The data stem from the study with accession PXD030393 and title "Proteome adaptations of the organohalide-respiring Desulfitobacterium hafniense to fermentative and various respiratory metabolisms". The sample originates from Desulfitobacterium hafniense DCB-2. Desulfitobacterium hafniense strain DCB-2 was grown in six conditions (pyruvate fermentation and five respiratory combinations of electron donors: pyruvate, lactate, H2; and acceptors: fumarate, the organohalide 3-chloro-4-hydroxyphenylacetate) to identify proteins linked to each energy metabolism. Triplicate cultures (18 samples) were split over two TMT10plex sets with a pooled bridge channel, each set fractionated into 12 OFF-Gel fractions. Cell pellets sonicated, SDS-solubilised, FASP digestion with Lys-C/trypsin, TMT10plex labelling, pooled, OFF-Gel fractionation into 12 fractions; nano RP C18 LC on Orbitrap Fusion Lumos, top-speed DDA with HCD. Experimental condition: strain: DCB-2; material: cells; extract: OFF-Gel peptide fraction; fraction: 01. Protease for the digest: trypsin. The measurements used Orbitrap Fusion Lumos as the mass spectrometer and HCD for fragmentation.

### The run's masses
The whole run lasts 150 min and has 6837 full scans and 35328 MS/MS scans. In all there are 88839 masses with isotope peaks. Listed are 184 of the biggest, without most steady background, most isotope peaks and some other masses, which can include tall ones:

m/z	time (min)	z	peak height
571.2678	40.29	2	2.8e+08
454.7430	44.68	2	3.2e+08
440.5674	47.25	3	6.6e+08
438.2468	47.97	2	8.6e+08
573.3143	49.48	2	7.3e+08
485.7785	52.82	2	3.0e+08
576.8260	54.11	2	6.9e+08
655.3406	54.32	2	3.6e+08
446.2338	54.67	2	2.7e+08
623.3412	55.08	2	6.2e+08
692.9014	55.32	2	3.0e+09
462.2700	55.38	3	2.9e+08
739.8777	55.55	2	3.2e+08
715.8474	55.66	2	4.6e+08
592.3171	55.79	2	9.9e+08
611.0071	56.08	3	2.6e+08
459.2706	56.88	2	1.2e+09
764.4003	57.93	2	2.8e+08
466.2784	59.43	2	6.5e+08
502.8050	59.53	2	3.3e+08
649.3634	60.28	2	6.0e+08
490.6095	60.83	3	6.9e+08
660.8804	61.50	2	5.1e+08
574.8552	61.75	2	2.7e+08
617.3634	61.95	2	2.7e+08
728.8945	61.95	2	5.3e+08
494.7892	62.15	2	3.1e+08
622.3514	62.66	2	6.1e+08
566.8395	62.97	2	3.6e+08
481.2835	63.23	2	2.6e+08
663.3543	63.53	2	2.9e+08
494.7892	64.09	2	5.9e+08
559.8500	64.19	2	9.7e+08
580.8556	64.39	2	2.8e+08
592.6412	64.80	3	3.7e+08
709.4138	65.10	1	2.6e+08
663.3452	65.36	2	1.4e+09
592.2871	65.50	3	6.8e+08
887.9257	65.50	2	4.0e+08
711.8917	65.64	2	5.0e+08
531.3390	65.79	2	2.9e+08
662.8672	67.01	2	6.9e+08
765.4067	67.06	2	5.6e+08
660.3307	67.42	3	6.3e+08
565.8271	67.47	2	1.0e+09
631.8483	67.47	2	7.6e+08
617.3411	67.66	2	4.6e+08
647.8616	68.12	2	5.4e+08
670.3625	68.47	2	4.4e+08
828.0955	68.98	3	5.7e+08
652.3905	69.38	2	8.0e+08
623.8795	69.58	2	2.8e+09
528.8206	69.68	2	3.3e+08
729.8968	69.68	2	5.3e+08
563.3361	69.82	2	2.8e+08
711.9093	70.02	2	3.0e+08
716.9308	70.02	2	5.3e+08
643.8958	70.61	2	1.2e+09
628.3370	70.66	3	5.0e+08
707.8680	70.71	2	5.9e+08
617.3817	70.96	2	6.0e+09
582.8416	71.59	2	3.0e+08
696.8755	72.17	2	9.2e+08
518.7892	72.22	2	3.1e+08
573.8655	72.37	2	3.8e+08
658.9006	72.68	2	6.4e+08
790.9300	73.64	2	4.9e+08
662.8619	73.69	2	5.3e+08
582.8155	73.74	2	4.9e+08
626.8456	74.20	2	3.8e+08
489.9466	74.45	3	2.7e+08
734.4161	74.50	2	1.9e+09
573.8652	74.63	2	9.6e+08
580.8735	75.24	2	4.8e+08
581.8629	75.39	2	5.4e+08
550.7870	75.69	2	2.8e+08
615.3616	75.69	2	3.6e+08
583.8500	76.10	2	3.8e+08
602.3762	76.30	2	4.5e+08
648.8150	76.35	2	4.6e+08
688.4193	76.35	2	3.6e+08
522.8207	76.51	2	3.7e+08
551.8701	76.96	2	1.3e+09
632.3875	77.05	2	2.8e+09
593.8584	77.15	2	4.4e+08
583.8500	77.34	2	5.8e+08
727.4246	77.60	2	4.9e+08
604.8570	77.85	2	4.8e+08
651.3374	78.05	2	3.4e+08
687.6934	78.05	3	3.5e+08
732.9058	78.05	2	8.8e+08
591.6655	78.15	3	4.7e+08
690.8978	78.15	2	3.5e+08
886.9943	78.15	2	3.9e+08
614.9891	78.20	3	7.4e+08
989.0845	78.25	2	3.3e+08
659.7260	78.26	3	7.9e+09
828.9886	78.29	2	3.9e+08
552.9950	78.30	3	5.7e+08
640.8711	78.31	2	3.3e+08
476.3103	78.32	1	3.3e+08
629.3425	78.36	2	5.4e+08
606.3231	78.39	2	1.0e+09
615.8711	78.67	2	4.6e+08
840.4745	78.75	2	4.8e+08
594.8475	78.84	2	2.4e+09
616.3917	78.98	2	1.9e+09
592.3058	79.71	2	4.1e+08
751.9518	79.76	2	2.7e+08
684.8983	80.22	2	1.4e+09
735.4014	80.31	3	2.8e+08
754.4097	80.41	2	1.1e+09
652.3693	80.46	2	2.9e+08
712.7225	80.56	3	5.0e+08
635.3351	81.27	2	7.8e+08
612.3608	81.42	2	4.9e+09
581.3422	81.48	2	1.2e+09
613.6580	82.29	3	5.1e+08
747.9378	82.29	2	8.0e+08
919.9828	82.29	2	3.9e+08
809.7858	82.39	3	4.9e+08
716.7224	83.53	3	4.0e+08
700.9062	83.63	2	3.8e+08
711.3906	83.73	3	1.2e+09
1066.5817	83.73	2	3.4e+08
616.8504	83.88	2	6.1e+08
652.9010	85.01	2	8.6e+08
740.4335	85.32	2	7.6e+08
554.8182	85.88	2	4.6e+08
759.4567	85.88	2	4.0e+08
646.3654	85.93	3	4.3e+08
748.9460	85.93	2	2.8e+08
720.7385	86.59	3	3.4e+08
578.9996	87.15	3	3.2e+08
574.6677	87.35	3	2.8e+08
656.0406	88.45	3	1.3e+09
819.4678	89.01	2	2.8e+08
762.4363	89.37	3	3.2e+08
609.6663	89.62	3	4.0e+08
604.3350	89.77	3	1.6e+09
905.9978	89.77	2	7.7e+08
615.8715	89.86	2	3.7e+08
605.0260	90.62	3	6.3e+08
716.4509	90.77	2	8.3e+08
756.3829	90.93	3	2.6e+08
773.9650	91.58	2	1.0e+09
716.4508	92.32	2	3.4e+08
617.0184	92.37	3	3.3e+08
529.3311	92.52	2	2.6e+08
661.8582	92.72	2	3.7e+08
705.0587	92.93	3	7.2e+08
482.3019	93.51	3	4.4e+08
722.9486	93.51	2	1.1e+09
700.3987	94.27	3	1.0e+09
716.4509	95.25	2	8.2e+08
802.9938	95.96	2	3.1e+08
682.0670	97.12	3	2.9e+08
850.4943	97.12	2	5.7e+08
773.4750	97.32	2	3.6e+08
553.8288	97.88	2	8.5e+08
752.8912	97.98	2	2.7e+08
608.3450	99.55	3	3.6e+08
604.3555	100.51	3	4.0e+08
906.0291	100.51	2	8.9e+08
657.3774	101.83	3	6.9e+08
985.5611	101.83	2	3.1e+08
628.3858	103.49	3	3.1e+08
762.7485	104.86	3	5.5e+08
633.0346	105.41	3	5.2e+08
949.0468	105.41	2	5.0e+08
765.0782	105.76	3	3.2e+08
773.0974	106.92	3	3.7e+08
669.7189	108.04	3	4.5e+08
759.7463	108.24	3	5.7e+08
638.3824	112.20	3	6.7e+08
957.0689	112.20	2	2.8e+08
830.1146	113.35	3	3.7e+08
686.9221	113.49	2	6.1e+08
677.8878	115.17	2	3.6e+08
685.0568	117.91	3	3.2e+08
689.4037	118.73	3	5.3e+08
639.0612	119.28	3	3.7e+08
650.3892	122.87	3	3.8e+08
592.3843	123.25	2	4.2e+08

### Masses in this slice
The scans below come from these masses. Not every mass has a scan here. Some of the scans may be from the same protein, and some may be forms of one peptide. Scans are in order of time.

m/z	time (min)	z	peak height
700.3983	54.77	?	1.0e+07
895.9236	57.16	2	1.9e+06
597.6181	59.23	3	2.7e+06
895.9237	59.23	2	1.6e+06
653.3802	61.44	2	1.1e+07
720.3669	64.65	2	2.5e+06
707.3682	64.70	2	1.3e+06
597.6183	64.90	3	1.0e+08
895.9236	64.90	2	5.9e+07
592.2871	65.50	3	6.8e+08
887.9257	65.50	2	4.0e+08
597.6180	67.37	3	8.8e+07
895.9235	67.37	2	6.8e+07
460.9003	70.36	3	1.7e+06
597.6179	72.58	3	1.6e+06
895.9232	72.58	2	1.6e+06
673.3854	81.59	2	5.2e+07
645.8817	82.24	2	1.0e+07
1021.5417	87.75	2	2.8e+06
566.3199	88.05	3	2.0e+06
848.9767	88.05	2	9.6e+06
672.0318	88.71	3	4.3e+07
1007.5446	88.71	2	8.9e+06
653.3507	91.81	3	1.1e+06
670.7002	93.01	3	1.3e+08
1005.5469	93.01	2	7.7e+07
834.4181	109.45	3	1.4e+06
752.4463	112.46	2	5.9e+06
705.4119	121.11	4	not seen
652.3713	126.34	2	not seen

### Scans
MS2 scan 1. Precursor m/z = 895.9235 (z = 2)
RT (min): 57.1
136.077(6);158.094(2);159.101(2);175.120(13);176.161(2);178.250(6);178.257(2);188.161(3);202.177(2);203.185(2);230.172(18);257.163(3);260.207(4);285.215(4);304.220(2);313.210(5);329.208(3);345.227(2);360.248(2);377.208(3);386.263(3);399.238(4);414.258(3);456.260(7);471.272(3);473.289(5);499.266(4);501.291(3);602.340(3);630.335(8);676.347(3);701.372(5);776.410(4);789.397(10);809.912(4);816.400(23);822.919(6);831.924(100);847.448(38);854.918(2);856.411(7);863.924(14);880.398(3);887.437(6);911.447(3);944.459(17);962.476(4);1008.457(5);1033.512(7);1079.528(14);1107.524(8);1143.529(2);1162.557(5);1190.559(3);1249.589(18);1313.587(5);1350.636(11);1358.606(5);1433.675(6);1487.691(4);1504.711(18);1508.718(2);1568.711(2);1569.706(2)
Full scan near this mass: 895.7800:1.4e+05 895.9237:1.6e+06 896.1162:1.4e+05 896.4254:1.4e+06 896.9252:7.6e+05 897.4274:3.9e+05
Peak assignments:
* 175.120 = y1 +R
* 345.227 = y3 +AV
* 473.289 = y4 +Q
* 911.447 = y8
* 1313.587 = y12
* 377.208 = b1 +[TMT6plex]-M[Oxidation]
* 880.398 = b6
* 1008.457 = b8 +AG
* 158.094 = y1-NH3
* 257.163 = y2-NH3
* 456.260 = y4-NH3
* 414.258 = b2-CH4SO
* 501.291 = b3-CH4SO
* 630.335 = b4-CH4SO
* 701.372 = b5-CH4SO
* 816.400 = b6-CH4SO
* 887.437 = b7-CH4SO
* 944.459 = b8-CH4SO
* 863.924 = p-CH4SO^2
* 230.172 = cleaved tag
Top candidate: [TMT6plex]-M[Oxidation]TSEADAGFM[Dioxidation]QAVR
Match probability: 40%
Next best: none
Protein: 3-chloro-4-hydroxyphenylacetate reductive dehalogenase (cprA, P81594), if the peptide is right

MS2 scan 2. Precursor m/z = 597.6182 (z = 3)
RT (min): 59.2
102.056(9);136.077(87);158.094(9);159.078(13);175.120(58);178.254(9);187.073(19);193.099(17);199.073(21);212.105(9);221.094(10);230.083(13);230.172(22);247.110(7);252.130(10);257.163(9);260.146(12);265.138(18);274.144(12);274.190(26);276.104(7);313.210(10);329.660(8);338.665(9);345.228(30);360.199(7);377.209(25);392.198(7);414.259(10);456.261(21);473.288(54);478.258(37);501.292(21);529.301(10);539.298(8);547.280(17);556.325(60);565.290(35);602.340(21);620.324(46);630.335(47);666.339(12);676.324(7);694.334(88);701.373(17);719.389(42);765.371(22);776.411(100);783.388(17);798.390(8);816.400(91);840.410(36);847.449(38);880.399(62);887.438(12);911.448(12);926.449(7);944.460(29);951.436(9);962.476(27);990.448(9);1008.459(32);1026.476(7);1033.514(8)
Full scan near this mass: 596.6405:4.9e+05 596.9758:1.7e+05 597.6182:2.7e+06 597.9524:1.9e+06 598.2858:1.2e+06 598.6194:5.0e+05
Peak assignments:
* 175.120 = y1 +R
* 274.190 = y2 +V
* 345.228 = y3 +A
* 473.288 = y4 +Q
* 783.388 = y6 +FM[Dioxidation]
* 392.198 = y6^2
* 840.410 = y7 +G
* 911.448 = y8 +A
* 1026.476 = y9 +D
* 377.209 = b1 +[TMT6plex]-M[Oxidation]
* 478.258 = b2 +T
* 565.290 = b3 +S
* 694.334 = b4 +E
* 765.371 = b5 +A
* 880.399 = b6 +D
* 951.436 = b7 +A
* 1008.459 = b8 +G
* 158.094 = y1-NH3
* 257.163 = y2-NH3
* 456.261 = y4-NH3
* 414.259 = b2-CH4SO
* 501.292 = b3-CH4SO
* 547.280 = b3-H2O
* 630.335 = b4-CH4SO
* 676.324 = b4-H2O
* 701.373 = b5-CH4SO
* 816.400 = b6-CH4SO
* 887.438 = b7-CH4SO
* 944.460 = b8-CH4SO
* 990.448 = b8-H2O
* 666.339 = a4
* 102.056 = imm E
* 230.172 = cleaved tag
Top candidate: [TMT6plex]-M[Oxidation]TSEADAGFM[Dioxidation]QAVR
Match probability: 90%
Next best: none
Protein: 3-chloro-4-hydroxyphenylacetate reductive dehalogenase (cprA, P81594)

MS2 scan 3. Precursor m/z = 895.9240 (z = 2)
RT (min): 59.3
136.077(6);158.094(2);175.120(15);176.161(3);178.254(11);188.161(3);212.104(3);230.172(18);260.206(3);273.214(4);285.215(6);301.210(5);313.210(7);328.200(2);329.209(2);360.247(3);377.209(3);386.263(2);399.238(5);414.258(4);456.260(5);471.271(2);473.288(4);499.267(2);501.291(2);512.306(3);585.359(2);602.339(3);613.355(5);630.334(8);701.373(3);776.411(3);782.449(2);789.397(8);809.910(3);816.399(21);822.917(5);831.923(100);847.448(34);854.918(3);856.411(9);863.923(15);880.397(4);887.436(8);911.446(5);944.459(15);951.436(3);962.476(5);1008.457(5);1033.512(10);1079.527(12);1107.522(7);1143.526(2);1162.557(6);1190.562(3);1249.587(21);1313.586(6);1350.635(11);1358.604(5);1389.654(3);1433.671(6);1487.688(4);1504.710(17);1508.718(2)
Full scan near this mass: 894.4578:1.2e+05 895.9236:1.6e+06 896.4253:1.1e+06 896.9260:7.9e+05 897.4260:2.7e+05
Peak assignments:
* 175.120 = y1 +R
* 473.288 = y4 +QAV
* 911.446 = y8
* 1313.586 = y12
* 377.209 = b1 +[TMT6plex]-M[Oxidation]
* 880.397 = b6
* 951.436 = b7 +A
* 1008.457 = b8 +G
* 158.094 = y1-NH3
* 328.200 = y3-NH3
* 456.260 = y4-NH3
* 414.258 = b2-CH4SO
* 501.291 = b3-CH4SO
* 630.334 = b4-CH4SO
* 701.373 = b5-CH4SO
* 816.399 = b6-CH4SO
* 887.436 = b7-CH4SO
* 944.459 = b8-CH4SO
* 863.923 = p-CH4SO^2
* 230.172 = cleaved tag
Top candidate: [TMT6plex]-M[Oxidation]TSEADAGFM[Dioxidation]QAVR
Match probability: 40%
Next best: none
Protein: 3-chloro-4-hydroxyphenylacetate reductive dehalogenase (cprA, P81594), if the peptide is right

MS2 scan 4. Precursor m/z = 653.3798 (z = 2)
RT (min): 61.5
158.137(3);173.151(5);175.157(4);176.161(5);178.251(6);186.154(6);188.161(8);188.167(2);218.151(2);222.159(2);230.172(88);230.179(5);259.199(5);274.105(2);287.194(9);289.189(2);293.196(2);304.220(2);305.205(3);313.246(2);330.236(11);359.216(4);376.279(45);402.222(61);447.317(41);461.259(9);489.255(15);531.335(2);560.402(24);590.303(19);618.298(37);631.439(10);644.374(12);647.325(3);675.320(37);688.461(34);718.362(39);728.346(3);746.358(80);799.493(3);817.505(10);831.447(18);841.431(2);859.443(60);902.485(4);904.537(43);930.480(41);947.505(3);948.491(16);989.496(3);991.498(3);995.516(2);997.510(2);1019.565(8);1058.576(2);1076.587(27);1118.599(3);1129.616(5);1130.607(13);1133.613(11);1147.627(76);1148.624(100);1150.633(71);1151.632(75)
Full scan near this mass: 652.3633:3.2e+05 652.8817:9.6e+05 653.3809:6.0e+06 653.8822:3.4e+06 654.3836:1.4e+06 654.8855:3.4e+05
Peak assignments:
* 376.279 = y1 +K[TMT6plex]
* 447.317 = y2 +A
* 560.402 = y3 +L
* 631.439 = y4 +A
* 688.461 = y5 +G
* 817.505 = y6 +E
* 904.537 = y7 +S
* 1019.565 = y8 +D
* 287.194 = b1 +[TMT6plex]-G
* 402.222 = b2 +D
* 489.255 = b3 +S
* 618.298 = b4 +E
* 675.320 = b5 +G
* 746.358 = b6 +A
* 859.443 = b7 +L
* 930.480 = b8 +A
* 799.493 = y6-H2O
* 728.346 = b6-H2O
* 841.431 = b7-H2O
* 259.199 = a1
* 461.259 = a3
* 590.303 = a4
* 647.325 = a5
* 718.362 = a6
* 831.447 = a7
* 902.485 = a8
* 644.374 = p-H2O^2
* 274.105 = int SEG
* 230.172 = cleaved tag
Top candidate: [TMT6plex]-GDSEGALAK[TMT6plex]
Match probability: 99%
Next best: none
Protein: Radical SAM domain protein (Dhaf_4175, B8FTU1)

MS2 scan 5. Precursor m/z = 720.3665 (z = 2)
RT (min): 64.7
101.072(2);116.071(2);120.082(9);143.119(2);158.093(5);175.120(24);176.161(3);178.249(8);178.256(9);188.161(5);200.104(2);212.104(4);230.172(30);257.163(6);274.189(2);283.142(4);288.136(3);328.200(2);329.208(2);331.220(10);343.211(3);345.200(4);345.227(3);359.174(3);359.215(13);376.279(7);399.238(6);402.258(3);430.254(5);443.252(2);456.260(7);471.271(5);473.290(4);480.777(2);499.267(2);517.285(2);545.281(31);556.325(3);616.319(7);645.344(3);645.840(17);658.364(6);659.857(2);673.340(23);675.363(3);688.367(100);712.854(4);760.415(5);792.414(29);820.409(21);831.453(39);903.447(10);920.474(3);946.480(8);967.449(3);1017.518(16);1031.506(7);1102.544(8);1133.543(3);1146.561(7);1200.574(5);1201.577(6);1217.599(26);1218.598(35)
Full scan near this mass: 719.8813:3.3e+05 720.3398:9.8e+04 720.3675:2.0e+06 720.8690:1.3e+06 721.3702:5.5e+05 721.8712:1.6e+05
Against scan 2, this peptide measures about 351.11 Da lighter. Shared peaks include that scan's y1, y2, y3 and y4.
Peak assignments:
* 175.120 = y1 +R
* 274.189 = y2 +V
* 345.227 = y3 +A
* 473.290 = y4 +Q
* 359.215 = b1 +[TMT6plex]-E
* 430.254 = b2 +A
* 545.281 = b3 +D
* 616.319 = b4 +A
* 673.340 = b5 +G
* 820.409 = b6 +F
* 967.449 = b7 +M[Oxidation]
* 158.093 = y1-NH3
* 257.163 = y2-NH3
* 328.200 = y3-NH3
* 456.260 = y4-NH3
* 556.325 = y5-CH4SO
* 760.415 = y7-CH4SO
* 831.453 = y8-CH4SO
* 946.480 = y9-CH4SO
* 1017.518 = y10-CH4SO
* 903.447 = b7-CH4SO
* 1031.506 = b8-CH4SO
* 1102.544 = b9-CH4SO
* 331.220 = a1
* 402.258 = a2
* 517.285 = a3
* 645.344 = a5
* 792.414 = a6
* 688.367 = p-CH4SO^2
* 101.072 = imm Q
* 120.082 = imm F
* 230.172 = cleaved tag
Top candidate: [TMT6plex]-EADAGFM[Oxidation]QAVR
Match probability: 99%
Next best: none
Protein: 3-chloro-4-hydroxyphenylacetate reductive dehalogenase (cprA, P81594)

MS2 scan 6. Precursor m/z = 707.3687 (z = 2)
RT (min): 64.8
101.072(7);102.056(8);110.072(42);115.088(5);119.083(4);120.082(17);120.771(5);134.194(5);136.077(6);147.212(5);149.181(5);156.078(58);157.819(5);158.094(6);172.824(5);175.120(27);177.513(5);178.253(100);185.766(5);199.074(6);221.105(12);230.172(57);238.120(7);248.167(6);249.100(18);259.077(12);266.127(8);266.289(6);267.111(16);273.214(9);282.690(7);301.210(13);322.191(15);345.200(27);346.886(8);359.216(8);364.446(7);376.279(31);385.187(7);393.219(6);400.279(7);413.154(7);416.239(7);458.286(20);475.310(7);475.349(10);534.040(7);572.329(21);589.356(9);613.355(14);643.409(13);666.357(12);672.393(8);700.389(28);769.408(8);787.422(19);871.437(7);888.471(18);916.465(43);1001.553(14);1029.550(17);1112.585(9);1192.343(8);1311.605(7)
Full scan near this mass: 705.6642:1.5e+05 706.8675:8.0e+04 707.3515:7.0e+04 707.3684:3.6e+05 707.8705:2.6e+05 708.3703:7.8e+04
Peak assignments:
* 156.078 = y1 +H
* 385.187 = y3 +TQ
* 345.200 = b1 +[TMT6plex]-D
* 458.286 = b2 +L
* 572.329 = b3 +N
* 700.389 = b4 +Q
* 787.422 = b5 +S
* 916.465 = b6 +E
* 1029.550 = b7 +L
* 266.127 = y2-H2O
* 267.111 = y2-NH3
* 769.408 = b5-H2O
* 1112.585 = b8-H2O
* 672.393 = a4
* 888.471 = a6
* 1001.553 = a7
* 101.072 = imm Q
* 102.056 = imm E
* 110.072 = imm H
* 230.172 = cleaved tag
Top candidate: [TMT6plex]-DLNQSELTQH
Match probability: 99%
Next best: none
Protein: Probable dual-specificity RNA methyltransferase RlmN (rlmN, B8FS78)

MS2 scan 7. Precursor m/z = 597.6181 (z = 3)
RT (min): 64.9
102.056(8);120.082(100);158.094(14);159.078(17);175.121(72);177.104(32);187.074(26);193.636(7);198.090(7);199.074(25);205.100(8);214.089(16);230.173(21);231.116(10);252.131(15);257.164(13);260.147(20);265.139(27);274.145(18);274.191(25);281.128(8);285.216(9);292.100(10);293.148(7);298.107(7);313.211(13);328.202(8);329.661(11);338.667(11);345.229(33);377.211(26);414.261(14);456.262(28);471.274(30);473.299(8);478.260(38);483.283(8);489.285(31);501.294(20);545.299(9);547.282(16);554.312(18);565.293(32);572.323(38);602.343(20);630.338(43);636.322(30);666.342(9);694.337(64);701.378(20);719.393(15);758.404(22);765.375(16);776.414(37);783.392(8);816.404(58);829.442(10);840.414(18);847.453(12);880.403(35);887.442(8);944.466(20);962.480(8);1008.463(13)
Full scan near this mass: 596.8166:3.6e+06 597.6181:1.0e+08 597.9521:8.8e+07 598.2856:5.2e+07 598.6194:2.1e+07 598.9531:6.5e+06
The same precursor as scan 2, but 6 min later. Recurring here: scan 2's b5, b6, b8, y1, y2, y3, y6 and y7.
Peak assignments:
* 175.121 = y1 +R
* 274.191 = y2 +V
* 345.229 = y3 +A
* 636.322 = y5 +M[Dioxidation]Q
* 783.392 = y6 +F
* 840.414 = y7 +G
* 377.211 = b1 +[TMT6plex]-M[Oxidation]
* 478.260 = b2 +T
* 565.293 = b3 +S
* 694.337 = b4 +E
* 765.375 = b5 +A
* 880.403 = b6 +D
* 1008.463 = b8 +AG
* 158.094 = y1-NH3
* 257.164 = y2-NH3
* 328.202 = y3-NH3
* 456.262 = y4-NH3
* 414.261 = b2-CH4SO
* 501.294 = b3-CH4SO
* 547.282 = b3-H2O
* 630.338 = b4-CH4SO
* 701.378 = b5-CH4SO
* 816.404 = b6-CH4SO
* 887.442 = b7-CH4SO
* 944.466 = b8-CH4SO
* 666.342 = a4
* 159.078 = int AD-CO
* 177.104 = int GF-CO
* 187.074 = int AD
* 205.100 = int GF
* 292.100 = int M[Dioxidation]Q
* 102.056 = imm E
* 120.082 = imm F
* 230.173 = cleaved tag
Top candidate: [TMT6plex]-M[Oxidation]TSEADAGFM[Dioxidation]QAVR
Match probability: 90%
Next best: none
Protein: 3-chloro-4-hydroxyphenylacetate reductive dehalogenase (cprA, P81594)

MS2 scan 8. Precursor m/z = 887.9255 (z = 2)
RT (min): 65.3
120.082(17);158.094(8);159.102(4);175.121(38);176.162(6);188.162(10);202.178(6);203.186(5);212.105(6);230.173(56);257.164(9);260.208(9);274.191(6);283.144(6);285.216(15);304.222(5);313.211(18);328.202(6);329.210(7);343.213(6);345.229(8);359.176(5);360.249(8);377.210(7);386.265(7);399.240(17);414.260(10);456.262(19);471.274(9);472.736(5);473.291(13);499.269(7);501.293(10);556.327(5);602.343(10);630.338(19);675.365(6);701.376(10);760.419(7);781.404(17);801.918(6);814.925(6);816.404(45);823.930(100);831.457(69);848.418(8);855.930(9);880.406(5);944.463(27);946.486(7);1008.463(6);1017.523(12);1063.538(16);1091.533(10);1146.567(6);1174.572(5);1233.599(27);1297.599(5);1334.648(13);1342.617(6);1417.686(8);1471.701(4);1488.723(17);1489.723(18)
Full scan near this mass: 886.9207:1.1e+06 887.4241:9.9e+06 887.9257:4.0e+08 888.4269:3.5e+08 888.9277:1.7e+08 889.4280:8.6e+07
Compared with scan 7, this peptide measures about 16.00 Da lighter. Recurring here: that scan's b1, b6, b8, y1, y2 and y3.
Peak assignments:
* 175.121 = y1 +R
* 274.191 = y2 +V
* 345.229 = y3 +A
* 473.291 = y4 +Q
* 1297.599 = y12
* 377.210 = b1 +[TMT6plex]-M[Oxidation]
* 880.406 = b6
* 1008.463 = b8 +AG
* 158.094 = y1-NH3
* 257.164 = y2-NH3
* 328.202 = y3-NH3
* 456.262 = y4-NH3
* 556.327 = y5-CH4SO
* 760.419 = y7-CH4SO
* 831.457 = y8-CH4SO
* 946.486 = y9-CH4SO
* 1017.523 = y10-CH4SO
* 1146.567 = y11-CH4SO
* 1233.599 = y12-CH4SO
* 1334.648 = y13-CH4SO
* 414.260 = b2-CH4SO
* 501.293 = b3-CH4SO
* 630.338 = b4-CH4SO
* 701.376 = b5-CH4SO
* 816.404 = b6-CH4SO
* 944.463 = b8-CH4SO
* 1091.533 = b9-CH4SO
* 855.930 = p-CH4SO^2
* 120.082 = imm F
* 230.173 = cleaved tag
Top candidate: [TMT6plex]-M[Oxidation]TSEADAGFM[Oxidation]QAVR
Match probability: 99%
Next best: none
Protein: 3-chloro-4-hydroxyphenylacetate reductive dehalogenase (cprA, P81594)

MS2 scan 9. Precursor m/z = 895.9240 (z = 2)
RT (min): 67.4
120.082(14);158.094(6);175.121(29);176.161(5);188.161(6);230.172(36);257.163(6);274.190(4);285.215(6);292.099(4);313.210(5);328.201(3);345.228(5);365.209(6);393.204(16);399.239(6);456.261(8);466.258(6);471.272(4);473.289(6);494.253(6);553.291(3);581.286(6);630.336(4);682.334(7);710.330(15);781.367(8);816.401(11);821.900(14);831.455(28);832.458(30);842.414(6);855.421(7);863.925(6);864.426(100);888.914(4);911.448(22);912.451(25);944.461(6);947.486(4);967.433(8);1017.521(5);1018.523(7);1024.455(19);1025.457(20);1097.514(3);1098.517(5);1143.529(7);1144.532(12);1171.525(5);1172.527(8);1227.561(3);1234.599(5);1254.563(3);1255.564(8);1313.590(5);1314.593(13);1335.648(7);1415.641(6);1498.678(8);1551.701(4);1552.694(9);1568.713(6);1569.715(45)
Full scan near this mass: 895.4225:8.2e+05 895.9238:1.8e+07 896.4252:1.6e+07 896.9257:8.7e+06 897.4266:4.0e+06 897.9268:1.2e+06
Same neutral mass as scan 2, at another charge, but 8 min later. A modification may sit on another residue here, which would move the fragments between the two sites. Recurring here: scan 2's y1, y2, y3 and y4.
Peak assignments:
* 175.121 = y1 +R
* 274.190 = y2 +V
* 345.228 = y3 +A
* 473.289 = y4 +Q
* 393.204 = b1 +[TMT6plex]-M[Dioxidation]
* 494.253 = b2 +T
* 581.286 = b3 +S
* 710.330 = b4 +E
* 781.367 = b5 +A
* 967.433 = b7 +DA
* 1024.455 = b8 +G
* 1171.525 = b9 +F
* 158.094 = y1-NH3
* 257.163 = y2-NH3
* 328.201 = y3-NH3
* 456.261 = y4-NH3
* 831.455 = y8-CH4SO
* 1017.521 = y10-CH4SO
* 1254.563 = b10-CH4SO
* 365.209 = a1
* 466.258 = a2
* 553.291 = a3
* 682.334 = a4
* 1143.529 = a9
* 863.925 = p-CH4SO^2
* 120.082 = imm F
* 230.172 = cleaved tag
* 1025.457 = b8 iso1
Top candidate: [TMT6plex]-M[Dioxidation]TSEADAGFM[Oxidation]QAVR
Match probability: 90%
Next best: none
Protein: 3-chloro-4-hydroxyphenylacetate reductive dehalogenase (cprA, P81594)

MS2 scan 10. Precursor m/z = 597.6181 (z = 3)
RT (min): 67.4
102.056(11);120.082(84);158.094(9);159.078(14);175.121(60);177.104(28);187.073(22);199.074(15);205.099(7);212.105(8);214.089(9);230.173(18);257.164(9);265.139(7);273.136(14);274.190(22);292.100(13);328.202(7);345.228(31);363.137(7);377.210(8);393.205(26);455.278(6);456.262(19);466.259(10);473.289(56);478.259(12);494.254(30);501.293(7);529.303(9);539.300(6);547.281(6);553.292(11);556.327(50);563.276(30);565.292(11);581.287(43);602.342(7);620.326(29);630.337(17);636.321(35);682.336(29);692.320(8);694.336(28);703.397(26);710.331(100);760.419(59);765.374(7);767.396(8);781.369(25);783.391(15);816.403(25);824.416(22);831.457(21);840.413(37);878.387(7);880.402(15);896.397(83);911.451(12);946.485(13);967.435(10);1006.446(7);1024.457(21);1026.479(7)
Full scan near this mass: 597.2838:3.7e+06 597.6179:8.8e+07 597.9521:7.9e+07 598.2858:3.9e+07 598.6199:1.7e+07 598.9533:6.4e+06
Same precursor as scan 7, but 2 min later. A modification may sit on another residue here, which would move the fragments between the two sites. Recurring here: scan 7's y1, y2 and y3.
Peak assignments:
* 175.121 = y1 +R
* 274.190 = y2 +V
* 345.228 = y3 +A
* 473.289 = y4 +Q
* 620.326 = y5 +M[Oxidation]
* 767.396 = y6 +F
* 824.416 = y7 +G
* 393.205 = b1 +[TMT6plex]-M[Dioxidation]
* 494.254 = b2 +T
* 581.287 = b3 +S
* 710.331 = b4 +E
* 781.369 = b5 +A
* 896.397 = b6 +D
* 967.435 = b7 +A
* 1024.457 = b8 +G
* 158.094 = y1-NH3
* 257.164 = y2-NH3
* 328.202 = y3-NH3
* 455.278 = y4-H2O
* 456.262 = y4-NH3
* 556.327 = y5-CH4SO
* 703.397 = y6-CH4SO
* 760.419 = y7-CH4SO
* 831.457 = y8-CH4SO
* 946.485 = y9-CH4SO
* 563.276 = b3-H2O
* 692.320 = b4-H2O
* 878.387 = b6-H2O
* 1006.446 = b8-H2O
* 466.259 = a2
* 553.292 = a3
* 682.336 = a4
* 159.078 = int AD-CO
* 177.104 = int GF-CO
* 187.073 = int AD
* 205.099 = int GF
* 102.056 = imm E
* 120.082 = imm F
* 230.173 = cleaved tag
Top candidate: [TMT6plex]-M[Dioxidation]TSEADAGFM[Oxidation]QAVR
Match probability: 90%
Next best: none
Protein: 3-chloro-4-hydroxyphenylacetate reductive dehalogenase (cprA, P81594)

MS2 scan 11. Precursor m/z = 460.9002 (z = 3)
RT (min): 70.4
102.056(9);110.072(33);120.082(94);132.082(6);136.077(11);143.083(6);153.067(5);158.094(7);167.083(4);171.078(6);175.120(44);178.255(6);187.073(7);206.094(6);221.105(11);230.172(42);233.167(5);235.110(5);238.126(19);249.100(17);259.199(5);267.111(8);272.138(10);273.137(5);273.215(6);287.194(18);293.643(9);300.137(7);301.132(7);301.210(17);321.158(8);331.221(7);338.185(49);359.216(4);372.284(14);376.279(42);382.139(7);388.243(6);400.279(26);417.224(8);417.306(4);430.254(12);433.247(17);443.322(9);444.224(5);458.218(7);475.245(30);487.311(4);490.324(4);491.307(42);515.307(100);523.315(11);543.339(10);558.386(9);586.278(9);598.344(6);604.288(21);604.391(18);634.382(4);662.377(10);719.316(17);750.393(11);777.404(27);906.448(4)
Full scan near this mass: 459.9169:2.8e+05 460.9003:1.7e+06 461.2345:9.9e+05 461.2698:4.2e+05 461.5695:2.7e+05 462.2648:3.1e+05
Peak assignments:
* 175.120 = y1 +R
* 338.185 = y2 +Y
* 475.245 = y3 +H
* 238.126 = y3^2
* 604.288 = y4 +E
* 719.316 = y5 +D
* 287.194 = b1 +[TMT6plex]-G
* 400.279 = b2 +L
* 515.307 = b3 +D
* 662.377 = b4 +F
* 777.404 = b5 +D
* 906.448 = b6 +E
* 158.094 = y1-NH3
* 321.158 = y2-NH3
* 458.218 = y3-NH3
* 586.278 = y4-H2O
* 293.643 = y4-H2O^2
* 259.199 = a1
* 372.284 = a2
* 487.311 = a3
* 634.382 = a4
* 249.100 = int EH-H2O
* 267.111 = int EH
* 273.137 = int HY-CO
* 301.132 = int HY
* 382.139 = int DEH
* 102.056 = imm E
* 110.072 = imm H
* 120.082 = imm F
* 136.077 = imm Y
* 230.172 = cleaved tag
Top candidate: [TMT6plex]-GLDFDEHYR
Match probability: 99%
Next best: none
Protein: Hypoxanthine phosphoribosyltransferase (Dhaf_1437, B8FNW6)

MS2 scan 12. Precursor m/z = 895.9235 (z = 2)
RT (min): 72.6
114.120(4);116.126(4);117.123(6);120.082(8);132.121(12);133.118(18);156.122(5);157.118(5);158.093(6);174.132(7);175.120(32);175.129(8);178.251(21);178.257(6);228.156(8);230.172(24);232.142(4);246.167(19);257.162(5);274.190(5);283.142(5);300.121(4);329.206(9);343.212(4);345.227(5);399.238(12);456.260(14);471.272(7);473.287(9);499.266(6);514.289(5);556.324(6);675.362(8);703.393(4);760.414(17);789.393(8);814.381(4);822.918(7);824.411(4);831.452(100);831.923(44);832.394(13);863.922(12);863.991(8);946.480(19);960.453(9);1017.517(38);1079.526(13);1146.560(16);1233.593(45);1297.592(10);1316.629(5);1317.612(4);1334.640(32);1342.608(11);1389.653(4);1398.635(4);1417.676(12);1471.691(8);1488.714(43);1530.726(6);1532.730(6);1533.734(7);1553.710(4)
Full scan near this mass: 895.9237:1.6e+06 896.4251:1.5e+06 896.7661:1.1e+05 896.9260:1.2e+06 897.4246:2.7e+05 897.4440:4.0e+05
Peak assignments:
* 175.120 = y1 +R
* 274.190 = y2 +V
* 345.227 = y3 +A
* 473.287 = y4 +Q
* 824.411 = y7 +GFM[Oxidation]
* 1297.592 = y12
* 1398.635 = y13 +T
* 158.093 = y1-NH3
* 257.162 = y2-NH3
* 456.260 = y4-NH3
* 556.324 = y5-CH4SO
* 703.393 = y6-CH4SO
* 760.414 = y7-CH4SO
* 831.452 = y8-CH4SO
* 946.480 = y9-CH4SO
* 1017.517 = y10-CH4SO
* 1146.560 = y11-CH4SO
* 1233.593 = y12-CH4SO
* 1334.640 = y13-CH4SO
* 863.922 = p-CH4SO^2
* 120.082 = imm F
* 230.172 = cleaved tag
Top candidate: [TMT6plex]-M[Dioxidation]TSEADAGFM[Oxidation]QAVR
Match probability: 40%
Next best: none
Protein: 3-chloro-4-hydroxyphenylacetate reductive dehalogenase (cprA, P81594), if the peptide is right

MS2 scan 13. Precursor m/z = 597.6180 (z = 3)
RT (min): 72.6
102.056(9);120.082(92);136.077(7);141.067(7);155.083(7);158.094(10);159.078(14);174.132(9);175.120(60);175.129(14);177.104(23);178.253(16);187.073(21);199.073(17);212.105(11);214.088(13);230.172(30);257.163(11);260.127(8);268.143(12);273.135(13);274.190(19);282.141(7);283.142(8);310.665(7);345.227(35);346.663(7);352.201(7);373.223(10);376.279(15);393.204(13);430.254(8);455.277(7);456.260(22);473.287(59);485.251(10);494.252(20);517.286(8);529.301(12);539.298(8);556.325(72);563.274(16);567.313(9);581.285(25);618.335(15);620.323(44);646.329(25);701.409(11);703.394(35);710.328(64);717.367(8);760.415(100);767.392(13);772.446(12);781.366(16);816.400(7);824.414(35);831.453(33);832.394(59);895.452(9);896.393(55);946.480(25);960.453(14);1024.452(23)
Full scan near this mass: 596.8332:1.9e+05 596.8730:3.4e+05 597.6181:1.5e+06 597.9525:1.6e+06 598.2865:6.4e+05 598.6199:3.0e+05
Same precursor as scan 7, but 8 min later. A modification may sit on another residue here, which would move the fragments between the two sites. Shared peaks include that scan's y1, y2 and y3.
Peak assignments:
* 175.120 = y1 +R
* 274.190 = y2 +V
* 345.227 = y3 +A
* 473.287 = y4 +Q
* 620.323 = y5 +M[Oxidation]
* 310.665 = y5^2
* 767.392 = y6 +F
* 824.414 = y7 +G
* 895.452 = y8 +A
* 393.204 = b1 +[TMT6plex]-M[Dioxidation]
* 494.252 = b2 +T
* 581.285 = b3 +S
* 710.328 = b4 +E
* 781.366 = b5 +A
* 896.393 = b6 +D
* 1024.452 = b8 +AG
* 158.094 = y1-NH3
* 257.163 = y2-NH3
* 455.277 = y4-H2O
* 456.260 = y4-NH3
* 556.325 = y5-CH4SO
* 703.394 = y6-CH4SO
* 760.415 = y7-CH4SO
* 831.453 = y8-CH4SO
* 946.480 = y9-CH4SO
* 563.274 = b3-H2O
* 159.078 = int AD-CO
* 187.073 = int AD
* 102.056 = imm E
* 120.082 = imm F
* 230.172 = cleaved tag
Top candidate: [TMT6plex]-M[Dioxidation]TSEADAGFM[Oxidation]QAVR
Match probability: 90%
Next best: none
Protein: 3-chloro-4-hydroxyphenylacetate reductive dehalogenase (cprA, P81594)

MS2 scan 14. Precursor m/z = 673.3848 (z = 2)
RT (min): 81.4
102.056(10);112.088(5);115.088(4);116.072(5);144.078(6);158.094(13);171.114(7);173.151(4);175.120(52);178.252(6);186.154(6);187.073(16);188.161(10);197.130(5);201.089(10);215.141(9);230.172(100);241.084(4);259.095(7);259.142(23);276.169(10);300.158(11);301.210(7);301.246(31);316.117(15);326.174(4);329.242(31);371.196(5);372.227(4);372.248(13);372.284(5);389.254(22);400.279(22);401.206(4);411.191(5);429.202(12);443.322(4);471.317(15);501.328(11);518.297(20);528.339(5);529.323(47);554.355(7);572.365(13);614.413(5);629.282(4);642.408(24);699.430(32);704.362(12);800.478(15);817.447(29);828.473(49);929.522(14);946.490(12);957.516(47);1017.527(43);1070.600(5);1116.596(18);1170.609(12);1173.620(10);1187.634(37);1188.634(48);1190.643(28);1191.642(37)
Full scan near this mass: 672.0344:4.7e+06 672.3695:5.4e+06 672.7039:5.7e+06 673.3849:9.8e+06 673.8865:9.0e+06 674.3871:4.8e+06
Peak assignments:
* 175.120 = y1 +R
* 276.169 = y2 +T
* 389.254 = y3 +I
* 518.297 = y4 +E
* 704.362 = y6 +GE
* 817.447 = y7 +L
* 946.490 = y8 +E
* 1017.527 = y9 +A
* 329.242 = b1 +[TMT6plex]-V
* 400.279 = b2 +A
* 529.323 = b3 +E
* 642.408 = b4 +L
* 699.430 = b5 +G
* 828.473 = b6 +E
* 957.516 = b7 +E
* 1070.600 = b8 +I
* 158.094 = y1-NH3
* 259.142 = y2-NH3
* 372.227 = y3-NH3
* 301.246 = a1
* 372.284 = a2
* 501.328 = a3
* 614.413 = a4
* 800.478 = a6
* 929.522 = a7
* 171.114 = int LG
* 187.073 = int GE
* 197.130 = int IT-H2O
* 201.089 = int AE
* 215.141 = int IT
* 241.084 = int EE-H2O
* 259.095 = int EE
* 300.158 = int ELG
* 316.117 = int GEE
* 371.196 = int AELG
* 429.202 = int ELGE
* 102.056 = imm E
* 112.088 = imm R-NH3
* 230.172 = cleaved tag
Top candidate: [TMT6plex]-VAELGEEITR
Match probability: 99%
Next best: none
Protein: Hypoxanthine phosphoribosyltransferase (Dhaf_1437, B8FNW6)

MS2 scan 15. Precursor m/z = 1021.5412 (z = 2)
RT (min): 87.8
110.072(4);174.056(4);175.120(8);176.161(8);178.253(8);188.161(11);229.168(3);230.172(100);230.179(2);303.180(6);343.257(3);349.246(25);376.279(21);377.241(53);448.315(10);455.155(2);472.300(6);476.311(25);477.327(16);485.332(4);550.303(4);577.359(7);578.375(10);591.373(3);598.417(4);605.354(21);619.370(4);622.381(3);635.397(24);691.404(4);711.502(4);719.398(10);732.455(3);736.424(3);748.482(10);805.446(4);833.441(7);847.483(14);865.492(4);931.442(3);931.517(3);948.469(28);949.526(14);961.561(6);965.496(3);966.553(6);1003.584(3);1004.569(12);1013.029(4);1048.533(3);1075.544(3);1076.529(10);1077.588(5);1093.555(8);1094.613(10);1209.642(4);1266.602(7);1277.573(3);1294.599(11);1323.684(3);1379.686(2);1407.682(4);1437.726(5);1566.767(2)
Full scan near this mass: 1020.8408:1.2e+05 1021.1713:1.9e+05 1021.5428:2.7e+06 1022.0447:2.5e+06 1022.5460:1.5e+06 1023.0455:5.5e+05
Peak assignments:
* 376.279 = y1 +K[TMT6plex]
* 477.327 = y2 +T
* 578.375 = y3 +T
* 635.397 = y4 +G
* 748.482 = y5 +L
* 966.553 = y6 +W[Dioxidation]
* 1094.613 = y7 +Q
* 1209.642 = y8 +D
* 1323.684 = y9 +N
* 1437.726 = y10 +N
* 1566.767 = y11 +E
* 377.241 = b1 +[TMT6plex]-F
* 476.311 = b2 +V
* 605.354 = b3 +E
* 719.398 = b4 +N
* 833.441 = b5 +N
* 948.469 = b6 +D
* 1076.529 = b7 +Q
* 1294.599 = b8 +W[Dioxidation]
* 1407.682 = b9 +L
* 949.526 = y6-NH3
* 1077.588 = y7-NH3
* 931.442 = b6-NH3
* 1277.573 = b8-NH3
* 349.246 = a1
* 448.315 = a2
* 577.359 = a3
* 691.404 = a4
* 805.446 = a5
* 1048.533 = a7
* 1266.602 = a8
* 1379.686 = a9
* 1013.029 = p-NH3^2
* 230.172 = cleaved tag
Top candidate: [TMT6plex]-FVENNDQW[Dioxidation]LGTTK[TMT6plex]
Match probability: 90%
Next best: none
Protein: 3-chloro-4-hydroxyphenylacetate reductive dehalogenase (cprA, P81594)

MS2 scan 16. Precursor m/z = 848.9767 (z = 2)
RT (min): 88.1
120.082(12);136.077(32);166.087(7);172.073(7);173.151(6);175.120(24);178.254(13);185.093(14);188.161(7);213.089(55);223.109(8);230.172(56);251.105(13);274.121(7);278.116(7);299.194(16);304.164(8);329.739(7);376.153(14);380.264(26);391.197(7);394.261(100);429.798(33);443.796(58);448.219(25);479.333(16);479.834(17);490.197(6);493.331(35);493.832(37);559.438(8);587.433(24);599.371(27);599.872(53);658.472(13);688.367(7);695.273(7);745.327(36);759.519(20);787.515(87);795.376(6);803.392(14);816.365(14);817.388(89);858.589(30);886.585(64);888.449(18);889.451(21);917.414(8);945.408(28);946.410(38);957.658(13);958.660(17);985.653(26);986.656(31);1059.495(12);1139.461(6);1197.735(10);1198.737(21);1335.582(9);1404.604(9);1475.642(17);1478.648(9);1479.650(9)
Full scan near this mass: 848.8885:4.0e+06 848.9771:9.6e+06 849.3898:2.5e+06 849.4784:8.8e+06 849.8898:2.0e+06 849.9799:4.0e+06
Peak assignments:
* 166.087 = y1 +F
* 223.109 = y2 +G
* 587.433 = b1 +[TMT6plex]-K[TMT6plex]
* 658.472 = b2 +A
* 787.515 = b3 +E
* 886.585 = b4 +V
* 985.653 = b5 +V
* 493.331 = b5^2
* 1197.735 = b7 +PD
* 599.371 = b7^2
* 695.273 = y6-NH3
* 559.438 = a1
* 759.519 = a3
* 858.589 = a4
* 957.658 = a5
* 376.153 = int PDY
* 490.197 = int PDYN
* 120.082 = imm F
* 136.077 = imm Y
* 230.172 = cleaved tag
* 493.832 = b5^2 iso1
* 986.656 = b5 iso1
Top candidate: [TMT6plex]-K[TMT6plex]AEVVPDYNGF
Match probability: 99%
Next best: none
Protein: Hypoxanthine phosphoribosyltransferase (Dhaf_1437, B8FNW6)

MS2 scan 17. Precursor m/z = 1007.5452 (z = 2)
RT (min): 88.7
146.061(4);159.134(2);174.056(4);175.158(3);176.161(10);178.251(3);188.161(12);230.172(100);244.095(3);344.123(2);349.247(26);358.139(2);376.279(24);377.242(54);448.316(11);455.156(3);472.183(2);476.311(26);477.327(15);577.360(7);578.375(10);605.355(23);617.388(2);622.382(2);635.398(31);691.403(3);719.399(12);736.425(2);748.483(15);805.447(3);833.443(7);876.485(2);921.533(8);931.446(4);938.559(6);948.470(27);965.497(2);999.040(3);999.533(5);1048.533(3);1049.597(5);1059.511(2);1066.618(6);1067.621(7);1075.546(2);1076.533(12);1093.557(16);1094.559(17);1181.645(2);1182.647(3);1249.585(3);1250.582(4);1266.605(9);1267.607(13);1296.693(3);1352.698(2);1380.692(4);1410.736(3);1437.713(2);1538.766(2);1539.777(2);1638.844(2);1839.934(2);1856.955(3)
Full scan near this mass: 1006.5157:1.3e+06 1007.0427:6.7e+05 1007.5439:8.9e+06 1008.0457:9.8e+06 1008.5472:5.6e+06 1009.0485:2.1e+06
Compared with scan 15, this peptide measures about 27.99 Da lighter. The peaks in common include that scan's b5, b6, b7, y1, y2, y3, y4 and y5. Shifted by that mass: scan 15's b8 to 1266.605, y6 to 938.559, y7 to 1066.618, y8 to 1181.645, y11 to 1538.766.
Peak assignments:
* 376.279 = y1 +K[TMT6plex]
* 477.327 = y2 +T
* 578.375 = y3 +T
* 635.398 = y4 +G
* 748.483 = y5 +L
* 938.559 = y6 +W[Trp->Kynurenin]
* 1066.618 = y7 +Q
* 1181.645 = y8 +D
* 1538.766 = y11 +ENN
* 377.242 = b1 +[TMT6plex]-F
* 476.311 = b2 +V
* 605.355 = b3 +E
* 719.399 = b4 +N
* 833.443 = b5 +N
* 948.470 = b6 +D
* 1076.533 = b7 +Q
* 1266.605 = b8 +W[Trp->Kynurenin]
* 617.388 = y4-H2O
* 921.533 = y6-NH3
* 1049.597 = y7-NH3
* 931.446 = b6-NH3
* 1059.511 = b7-NH3
* 1249.585 = b8-NH3
* 349.247 = a1
* 448.316 = a2
* 577.360 = a3
* 691.403 = a4
* 805.447 = a5
* 1048.533 = a7
* 999.040 = p-NH3^2
* 244.095 = int EN
* 344.123 = int NND
* 358.139 = int ENN
* 472.183 = int NNDQ
* 230.172 = cleaved tag
* 999.533 = p-NH3^2 iso1
* 1067.621 = y7 iso1
* 1182.647 = y8 iso1
* 1250.582 = b8-NH3 iso1
* 1267.607 = b8 iso1
* 1539.777 = y11 iso1
Top candidate: [TMT6plex]-FVENNDQW[Trp->Kynurenin]LGTTK[TMT6plex]
Match probability: 90%
Next best: none
Protein: 3-chloro-4-hydroxyphenylacetate reductive dehalogenase (cprA, P81594)

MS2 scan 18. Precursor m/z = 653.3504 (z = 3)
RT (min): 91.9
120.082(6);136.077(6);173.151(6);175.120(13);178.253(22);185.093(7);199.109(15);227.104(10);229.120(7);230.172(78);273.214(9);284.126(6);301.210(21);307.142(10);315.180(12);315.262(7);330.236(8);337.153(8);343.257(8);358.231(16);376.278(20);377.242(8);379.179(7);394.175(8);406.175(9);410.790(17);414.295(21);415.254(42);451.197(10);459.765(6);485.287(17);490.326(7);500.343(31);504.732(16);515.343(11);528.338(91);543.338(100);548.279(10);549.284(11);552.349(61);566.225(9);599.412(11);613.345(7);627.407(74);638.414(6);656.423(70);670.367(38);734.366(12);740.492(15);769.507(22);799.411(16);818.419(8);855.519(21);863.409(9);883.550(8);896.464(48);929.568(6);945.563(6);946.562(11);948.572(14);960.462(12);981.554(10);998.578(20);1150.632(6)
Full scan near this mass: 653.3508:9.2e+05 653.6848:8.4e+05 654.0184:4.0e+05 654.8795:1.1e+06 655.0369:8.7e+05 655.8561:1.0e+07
Peak assignments:
* 175.120 = y1 +R
* 379.179 = y3 +GM[Oxidation]
* 549.284 = y5 +GI
* 734.366 = y7 +GQ
* 863.409 = y8 +E
* 960.462 = y9 +P
* 301.210 = b1 +[TMT6plex]-A
* 414.295 = b2 +I
* 543.338 = b3 +E
* 656.423 = b4 +L
* 769.507 = b5 +L
* 883.550 = b6 +N
* 998.578 = b7 +D
* 315.180 = y3-CH4SO
* 485.287 = y5-CH4SO
* 613.345 = y6-CH4SO
* 670.367 = y7-CH4SO
* 799.411 = y8-CH4SO
* 896.464 = y9-CH4SO
* 638.414 = b4-H2O
* 981.554 = b7-NH3
* 273.214 = a1
* 515.343 = a3
* 284.126 = int PEG
* 230.172 = cleaved tag
Top candidate: [TMT6plex]-AIELLNDPEGQGIGM[Oxidation]R
Match probability: 99%
Next best: none
Protein: Probable dual-specificity RNA methyltransferase RlmN (rlmN, B8FS78)

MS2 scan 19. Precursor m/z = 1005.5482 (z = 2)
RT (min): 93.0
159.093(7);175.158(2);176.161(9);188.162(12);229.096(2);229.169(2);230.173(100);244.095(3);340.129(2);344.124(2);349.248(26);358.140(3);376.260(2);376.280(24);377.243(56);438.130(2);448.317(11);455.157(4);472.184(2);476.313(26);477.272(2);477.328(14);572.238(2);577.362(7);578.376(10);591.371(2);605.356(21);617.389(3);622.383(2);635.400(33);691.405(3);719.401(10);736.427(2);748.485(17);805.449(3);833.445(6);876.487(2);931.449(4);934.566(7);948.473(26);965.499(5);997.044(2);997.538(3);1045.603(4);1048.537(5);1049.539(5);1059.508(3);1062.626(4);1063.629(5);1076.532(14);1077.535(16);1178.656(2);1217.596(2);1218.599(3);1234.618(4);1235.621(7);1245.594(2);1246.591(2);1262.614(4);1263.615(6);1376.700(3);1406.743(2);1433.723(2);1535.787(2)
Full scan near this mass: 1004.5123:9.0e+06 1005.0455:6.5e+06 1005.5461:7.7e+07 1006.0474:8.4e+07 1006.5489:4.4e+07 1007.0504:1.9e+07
Relative to scan 17, the neutral mass is about 3.99 Da lighter. Shared peaks include scan 17's b5, b6, b7, y1, y2, y3, y4 and y5. Moved by the same mass: that scan's b8 to 1262.614, y6 to 934.566, y7 to 1062.626.
Peak assignments:
* 376.280 = y1 +K[TMT6plex]
* 477.328 = y2 +T
* 578.376 = y3 +T
* 635.400 = y4 +G
* 748.485 = y5 +L
* 934.566 = y6 +W
* 1062.626 = y7 +Q
* 377.243 = b1 +[TMT6plex]-F
* 476.313 = b2 +V
* 605.356 = b3 +E
* 719.401 = b4 +N
* 833.445 = b5 +N
* 948.473 = b6 +D
* 1076.532 = b7 +Q
* 1262.614 = b8 +W
* 617.389 = y4-H2O
* 1045.603 = y7-NH3
* 931.449 = b6-NH3
* 1059.508 = b7-NH3
* 1245.594 = b8-NH3
* 349.248 = a1
* 448.317 = a2
* 577.362 = a3
* 691.405 = a4
* 805.449 = a5
* 1048.537 = a7
* 1234.618 = a8
* 997.044 = p-NH3^2
* 229.096 = int NN
* 244.095 = int EN
* 340.129 = int ENN-H2O
* 344.124 = int NND
* 358.140 = int ENN
* 472.184 = int NNDQ
* 159.093 = imm W
* 230.173 = cleaved tag
* 997.538 = p-NH3^2 iso1
* 1049.539 = a7 iso1
* 1063.629 = y7 iso1
* 1077.535 = b7 iso1
* 1246.591 = b8-NH3 iso1
Top candidate: [TMT6plex]-FVENNDQWLGTTK[TMT6plex]
Match probability: 99%
Next best: none
Protein: 3-chloro-4-hydroxyphenylacetate reductive dehalogenase (cprA, P81594)

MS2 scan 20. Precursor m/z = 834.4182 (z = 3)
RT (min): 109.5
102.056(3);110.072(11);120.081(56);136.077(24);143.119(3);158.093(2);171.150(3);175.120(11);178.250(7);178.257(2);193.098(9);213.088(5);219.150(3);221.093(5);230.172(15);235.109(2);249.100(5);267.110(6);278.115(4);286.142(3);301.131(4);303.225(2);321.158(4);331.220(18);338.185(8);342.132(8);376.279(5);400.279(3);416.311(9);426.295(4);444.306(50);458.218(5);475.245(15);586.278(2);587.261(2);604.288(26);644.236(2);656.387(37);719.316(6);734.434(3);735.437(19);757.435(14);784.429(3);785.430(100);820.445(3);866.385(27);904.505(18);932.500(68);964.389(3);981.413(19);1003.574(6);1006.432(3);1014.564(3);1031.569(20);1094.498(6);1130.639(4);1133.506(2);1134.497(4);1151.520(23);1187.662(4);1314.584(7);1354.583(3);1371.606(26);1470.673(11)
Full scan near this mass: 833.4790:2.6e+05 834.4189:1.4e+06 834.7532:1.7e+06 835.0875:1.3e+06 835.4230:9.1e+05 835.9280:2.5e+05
Relative to scan 11, this peptide measures about 1120.55 Da heavier. Shared peaks include that scan's y1, y2, y3, y4 and y5.
Peak assignments:
* 175.120 = y1 +R
* 338.185 = y2 +Y
* 475.245 = y3 +H
* 604.288 = y4 +E
* 719.316 = y5 +D
* 866.385 = y6 +F
* 981.413 = y7 +D
* 1094.498 = y8 +L
* 1151.520 = y9 +G
* 1314.584 = y10 +Y
* 1371.606 = y11 +G
* 1470.673 = y12 +V
* 331.220 = b1 +[TMT6plex]-T
* 444.306 = b2 +I
* 656.387 = b4 +PD
* 785.430 = b5 +E
* 932.500 = b6 +F
* 1031.569 = b7 +V
* 1130.639 = b8 +V
* 1187.662 = b9 +G
* 158.093 = y1-NH3
* 321.158 = y2-NH3
* 458.218 = y3-NH3
* 586.278 = y4-H2O
* 587.261 = y4-NH3
* 964.389 = y7-NH3
* 1133.506 = y9-H2O
* 1134.497 = y9-NH3
* 1354.583 = y11-NH3
* 426.295 = b2-H2O
* 303.225 = a1
* 416.311 = a2
* 757.435 = a5
* 904.505 = a6
* 1003.574 = a7
* 193.098 = int GY-CO
* 213.088 = int PD
* 221.093 = int GY
* 249.100 = int EH-H2O
* 267.110 = int EH
* 278.115 = int GYG
* 286.142 = int GLD
* 301.131 = int HY
* 342.132 = int PDE
* 102.056 = imm E
* 110.072 = imm H
* 120.081 = imm F
* 136.077 = imm Y
* 230.172 = cleaved tag
Top candidate: [TMT6plex]-TIPDEFVVGYGLDFDEHYR
Match probability: 99%
Next best: none
Protein: Hypoxanthine phosphoribosyltransferase (Dhaf_1437, B8FNW6)

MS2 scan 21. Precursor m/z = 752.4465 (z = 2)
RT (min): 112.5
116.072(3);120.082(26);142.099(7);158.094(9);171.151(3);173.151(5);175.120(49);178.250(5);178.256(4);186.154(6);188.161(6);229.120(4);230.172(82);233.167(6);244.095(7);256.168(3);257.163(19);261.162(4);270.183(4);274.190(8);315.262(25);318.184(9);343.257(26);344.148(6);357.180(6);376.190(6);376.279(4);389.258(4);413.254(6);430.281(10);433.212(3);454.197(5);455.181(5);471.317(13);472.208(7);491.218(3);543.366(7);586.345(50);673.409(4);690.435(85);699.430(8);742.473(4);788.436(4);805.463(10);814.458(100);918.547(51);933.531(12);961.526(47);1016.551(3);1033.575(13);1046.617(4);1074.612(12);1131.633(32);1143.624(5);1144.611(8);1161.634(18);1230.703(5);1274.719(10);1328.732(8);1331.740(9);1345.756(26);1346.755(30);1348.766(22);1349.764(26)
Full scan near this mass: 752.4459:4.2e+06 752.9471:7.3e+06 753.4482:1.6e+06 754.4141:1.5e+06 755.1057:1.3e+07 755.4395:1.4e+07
Peak assignments:
* 175.120 = y1 +R
* 274.190 = y2 +V
* 430.281 = y4 +GV
* 543.366 = y5 +I
* 690.435 = y6 +F
* 805.463 = y7 +D
* 918.547 = y8 +L
* 1033.575 = y9 +D
* 1161.634 = y10 +Q
* 343.257 = b1 +[TMT6plex]-L
* 471.317 = b2 +Q
* 586.345 = b3 +D
* 699.430 = b4 +L
* 814.458 = b5 +D
* 961.526 = b6 +F
* 1074.612 = b7 +I
* 1131.633 = b8 +G
* 1230.703 = b9 +V
* 158.094 = y1-NH3
* 257.163 = y2-NH3
* 413.254 = y4-NH3
* 673.409 = y6-NH3
* 788.436 = y7-NH3
* 1016.551 = y9-NH3
* 1143.624 = y10-H2O
* 1144.611 = y10-NH3
* 315.262 = a1
* 933.531 = a6
* 1046.617 = a7
* 229.120 = int DL
* 233.167 = int FI-CO
* 244.095 = int QD
* 256.168 = int GVV
* 261.162 = int FI
* 270.183 = int IGV
* 318.184 = int FIG
* 344.148 = int DLD
* 357.180 = int QDL
* 376.190 = int LDF
* 433.212 = int DFIG
* 472.208 = int QDLD
* 491.218 = int DLDF
* 120.082 = imm F
* 230.172 = cleaved tag
Top candidate: [TMT6plex]-LQDLDFIGVVR
Match probability: 99%
Next best: none
Protein: Peptidase M22 glycoprotease (Dhaf_1391, B8G2C9)

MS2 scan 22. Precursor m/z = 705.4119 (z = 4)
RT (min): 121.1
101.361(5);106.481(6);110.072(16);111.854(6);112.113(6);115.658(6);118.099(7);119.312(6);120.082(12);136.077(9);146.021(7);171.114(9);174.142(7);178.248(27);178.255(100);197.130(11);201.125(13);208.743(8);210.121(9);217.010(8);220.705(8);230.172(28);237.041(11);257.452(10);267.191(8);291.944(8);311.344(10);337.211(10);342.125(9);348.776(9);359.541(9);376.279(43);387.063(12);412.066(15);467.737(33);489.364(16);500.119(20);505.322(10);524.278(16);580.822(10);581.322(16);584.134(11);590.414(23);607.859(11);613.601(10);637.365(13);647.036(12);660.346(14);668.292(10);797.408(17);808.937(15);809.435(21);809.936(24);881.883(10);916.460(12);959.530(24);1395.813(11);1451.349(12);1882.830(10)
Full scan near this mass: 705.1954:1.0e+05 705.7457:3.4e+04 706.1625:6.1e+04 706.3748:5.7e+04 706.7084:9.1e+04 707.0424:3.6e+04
Peak assignments:
* 376.279 = y1 +K[TMT6plex]
* 489.364 = y2 +L
* 590.414 = y3 +T
* 660.346 = b4
* 797.408 = b5 +H
* 467.737 = b6^2 +H
* 524.278 = b7^2 +I
* 580.822 = b8^2 +L
* 637.365 = b9^2 +I
* 808.937 = b12^2 +VED
* 916.460 = b6-H2O
* 110.072 = imm H
* 230.172 = cleaved tag
* 809.435 = b12^2 iso1
* 809.936 = b12^2 iso2
Top candidate: [TMT6plex]-SVEDHHILIVEDIIDTGLTLK[TMT6plex]
Match probability: 99%
Next best: none
Protein: Hypoxanthine phosphoribosyltransferase (Dhaf_1437, B8FNW6)

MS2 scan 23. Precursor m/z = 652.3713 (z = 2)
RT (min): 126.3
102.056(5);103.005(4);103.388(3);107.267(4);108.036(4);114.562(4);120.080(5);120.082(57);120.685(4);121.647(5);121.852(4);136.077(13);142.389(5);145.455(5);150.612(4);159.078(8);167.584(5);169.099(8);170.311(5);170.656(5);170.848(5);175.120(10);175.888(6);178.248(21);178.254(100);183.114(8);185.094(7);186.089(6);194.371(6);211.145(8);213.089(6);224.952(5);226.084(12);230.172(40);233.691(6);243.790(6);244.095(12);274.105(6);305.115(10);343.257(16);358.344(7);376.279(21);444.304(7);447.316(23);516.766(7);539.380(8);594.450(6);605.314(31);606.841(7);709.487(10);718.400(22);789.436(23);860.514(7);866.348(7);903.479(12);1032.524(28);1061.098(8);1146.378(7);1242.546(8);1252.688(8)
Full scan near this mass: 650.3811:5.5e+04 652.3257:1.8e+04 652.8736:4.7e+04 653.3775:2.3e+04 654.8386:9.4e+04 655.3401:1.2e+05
Peak assignments: -
Top candidate: unidentified

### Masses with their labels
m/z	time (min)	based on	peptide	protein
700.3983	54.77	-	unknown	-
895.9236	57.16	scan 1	[TMT6plex]-M[Oxidation]TSEADAGFM[Dioxidation]QAVR (only a guess)	cprA, if the peptide is right
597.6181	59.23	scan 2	[TMT6plex]-M[Oxidation]TSEADAGFM[Dioxidation]QAVR	cprA
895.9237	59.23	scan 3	[TMT6plex]-M[Oxidation]TSEADAGFM[Dioxidation]QAVR (only a guess)	cprA, if the peptide is right
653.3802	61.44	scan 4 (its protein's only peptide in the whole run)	[TMT6plex]-GDSEGALAK[TMT6plex]	Radical SAM domain protein (B8FTU1) (rests on one peptide)
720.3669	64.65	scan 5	[TMT6plex]-EADAGFM[Oxidation]QAVR	cprA
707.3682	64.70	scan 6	[TMT6plex]-DLNQSELTQH	rlmN
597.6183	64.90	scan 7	[TMT6plex]-M[Oxidation]TSEADAGFM[Dioxidation]QAVR	cprA
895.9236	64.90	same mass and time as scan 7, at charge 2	[TMT6plex]-M[Oxidation]TSEADAGFM[Dioxidation]QAVR	cprA
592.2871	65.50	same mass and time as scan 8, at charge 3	[TMT6plex]-M[Oxidation]TSEADAGFM[Oxidation]QAVR	cprA
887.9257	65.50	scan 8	[TMT6plex]-M[Oxidation]TSEADAGFM[Oxidation]QAVR	cprA
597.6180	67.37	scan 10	[TMT6plex]-M[Dioxidation]TSEADAGFM[Oxidation]QAVR	cprA
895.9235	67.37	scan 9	[TMT6plex]-M[Dioxidation]TSEADAGFM[Oxidation]QAVR	cprA
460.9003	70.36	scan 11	[TMT6plex]-GLDFDEHYR	Hypoxanthine phosphoribosyltransferase (B8FNW6)
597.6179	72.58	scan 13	[TMT6plex]-M[Dioxidation]TSEADAGFM[Oxidation]QAVR	cprA
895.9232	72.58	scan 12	[TMT6plex]-M[Dioxidation]TSEADAGFM[Oxidation]QAVR (only a guess)	cprA, if the peptide is right
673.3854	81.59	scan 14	[TMT6plex]-VAELGEEITR	Hypoxanthine phosphoribosyltransferase (B8FNW6)
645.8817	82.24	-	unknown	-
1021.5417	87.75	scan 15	[TMT6plex]-FVENNDQW[Dioxidation]LGTTK[TMT6plex]	cprA
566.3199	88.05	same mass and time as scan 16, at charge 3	[TMT6plex]-K[TMT6plex]AEVVPDYNGF	Hypoxanthine phosphoribosyltransferase (B8FNW6)
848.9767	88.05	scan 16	[TMT6plex]-K[TMT6plex]AEVVPDYNGF	Hypoxanthine phosphoribosyltransferase (B8FNW6)
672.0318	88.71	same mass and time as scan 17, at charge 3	[TMT6plex]-FVENNDQW[Trp->Kynurenin]LGTTK[TMT6plex]	cprA
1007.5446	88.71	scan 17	[TMT6plex]-FVENNDQW[Trp->Kynurenin]LGTTK[TMT6plex]	cprA
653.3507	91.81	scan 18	[TMT6plex]-AIELLNDPEGQGIGM[Oxidation]R	rlmN
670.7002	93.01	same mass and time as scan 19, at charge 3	[TMT6plex]-FVENNDQWLGTTK[TMT6plex]	cprA
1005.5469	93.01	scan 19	[TMT6plex]-FVENNDQWLGTTK[TMT6plex]	cprA
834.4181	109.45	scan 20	[TMT6plex]-TIPDEFVVGYGLDFDEHYR	Hypoxanthine phosphoribosyltransferase (B8FNW6)
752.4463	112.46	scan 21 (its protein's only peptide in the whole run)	[TMT6plex]-LQDLDFIGVVR	Peptidase M22 glycoprotease (B8G2C9) (rests on one peptide)
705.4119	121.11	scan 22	[TMT6plex]-SVEDHHILIVEDIIDTGLTLK[TMT6plex]	Hypoxanthine phosphoribosyltransferase (B8FNW6)
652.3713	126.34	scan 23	unknown	-

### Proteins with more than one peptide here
- Scans 2, 5, 7, 8, 9, 10, 13, 15, 17 and 19: 3 peptides of 3-chloro-4-hydroxyphenylacetate reductive dehalogenase (cprA, P81594). These scans cover residues 72-84 and 91-104 of its 445 residues. Scans 1, 3 and 12 may belong here too.
- Scans 6 and 18: 2 peptides of Probable dual-specificity RNA methyltransferase RlmN (rlmN, B8FS78). These scans cover residues 11-20 and 184-199 of its 357 residues.
- Scans 11, 14, 16, 20 and 22: 5 peptides of Hypoxanthine phosphoribosyltransferase (Dhaf_1437, B8FNW6). These scans cover residues 19-28, 88-108 and 135-164 of its 181 residues.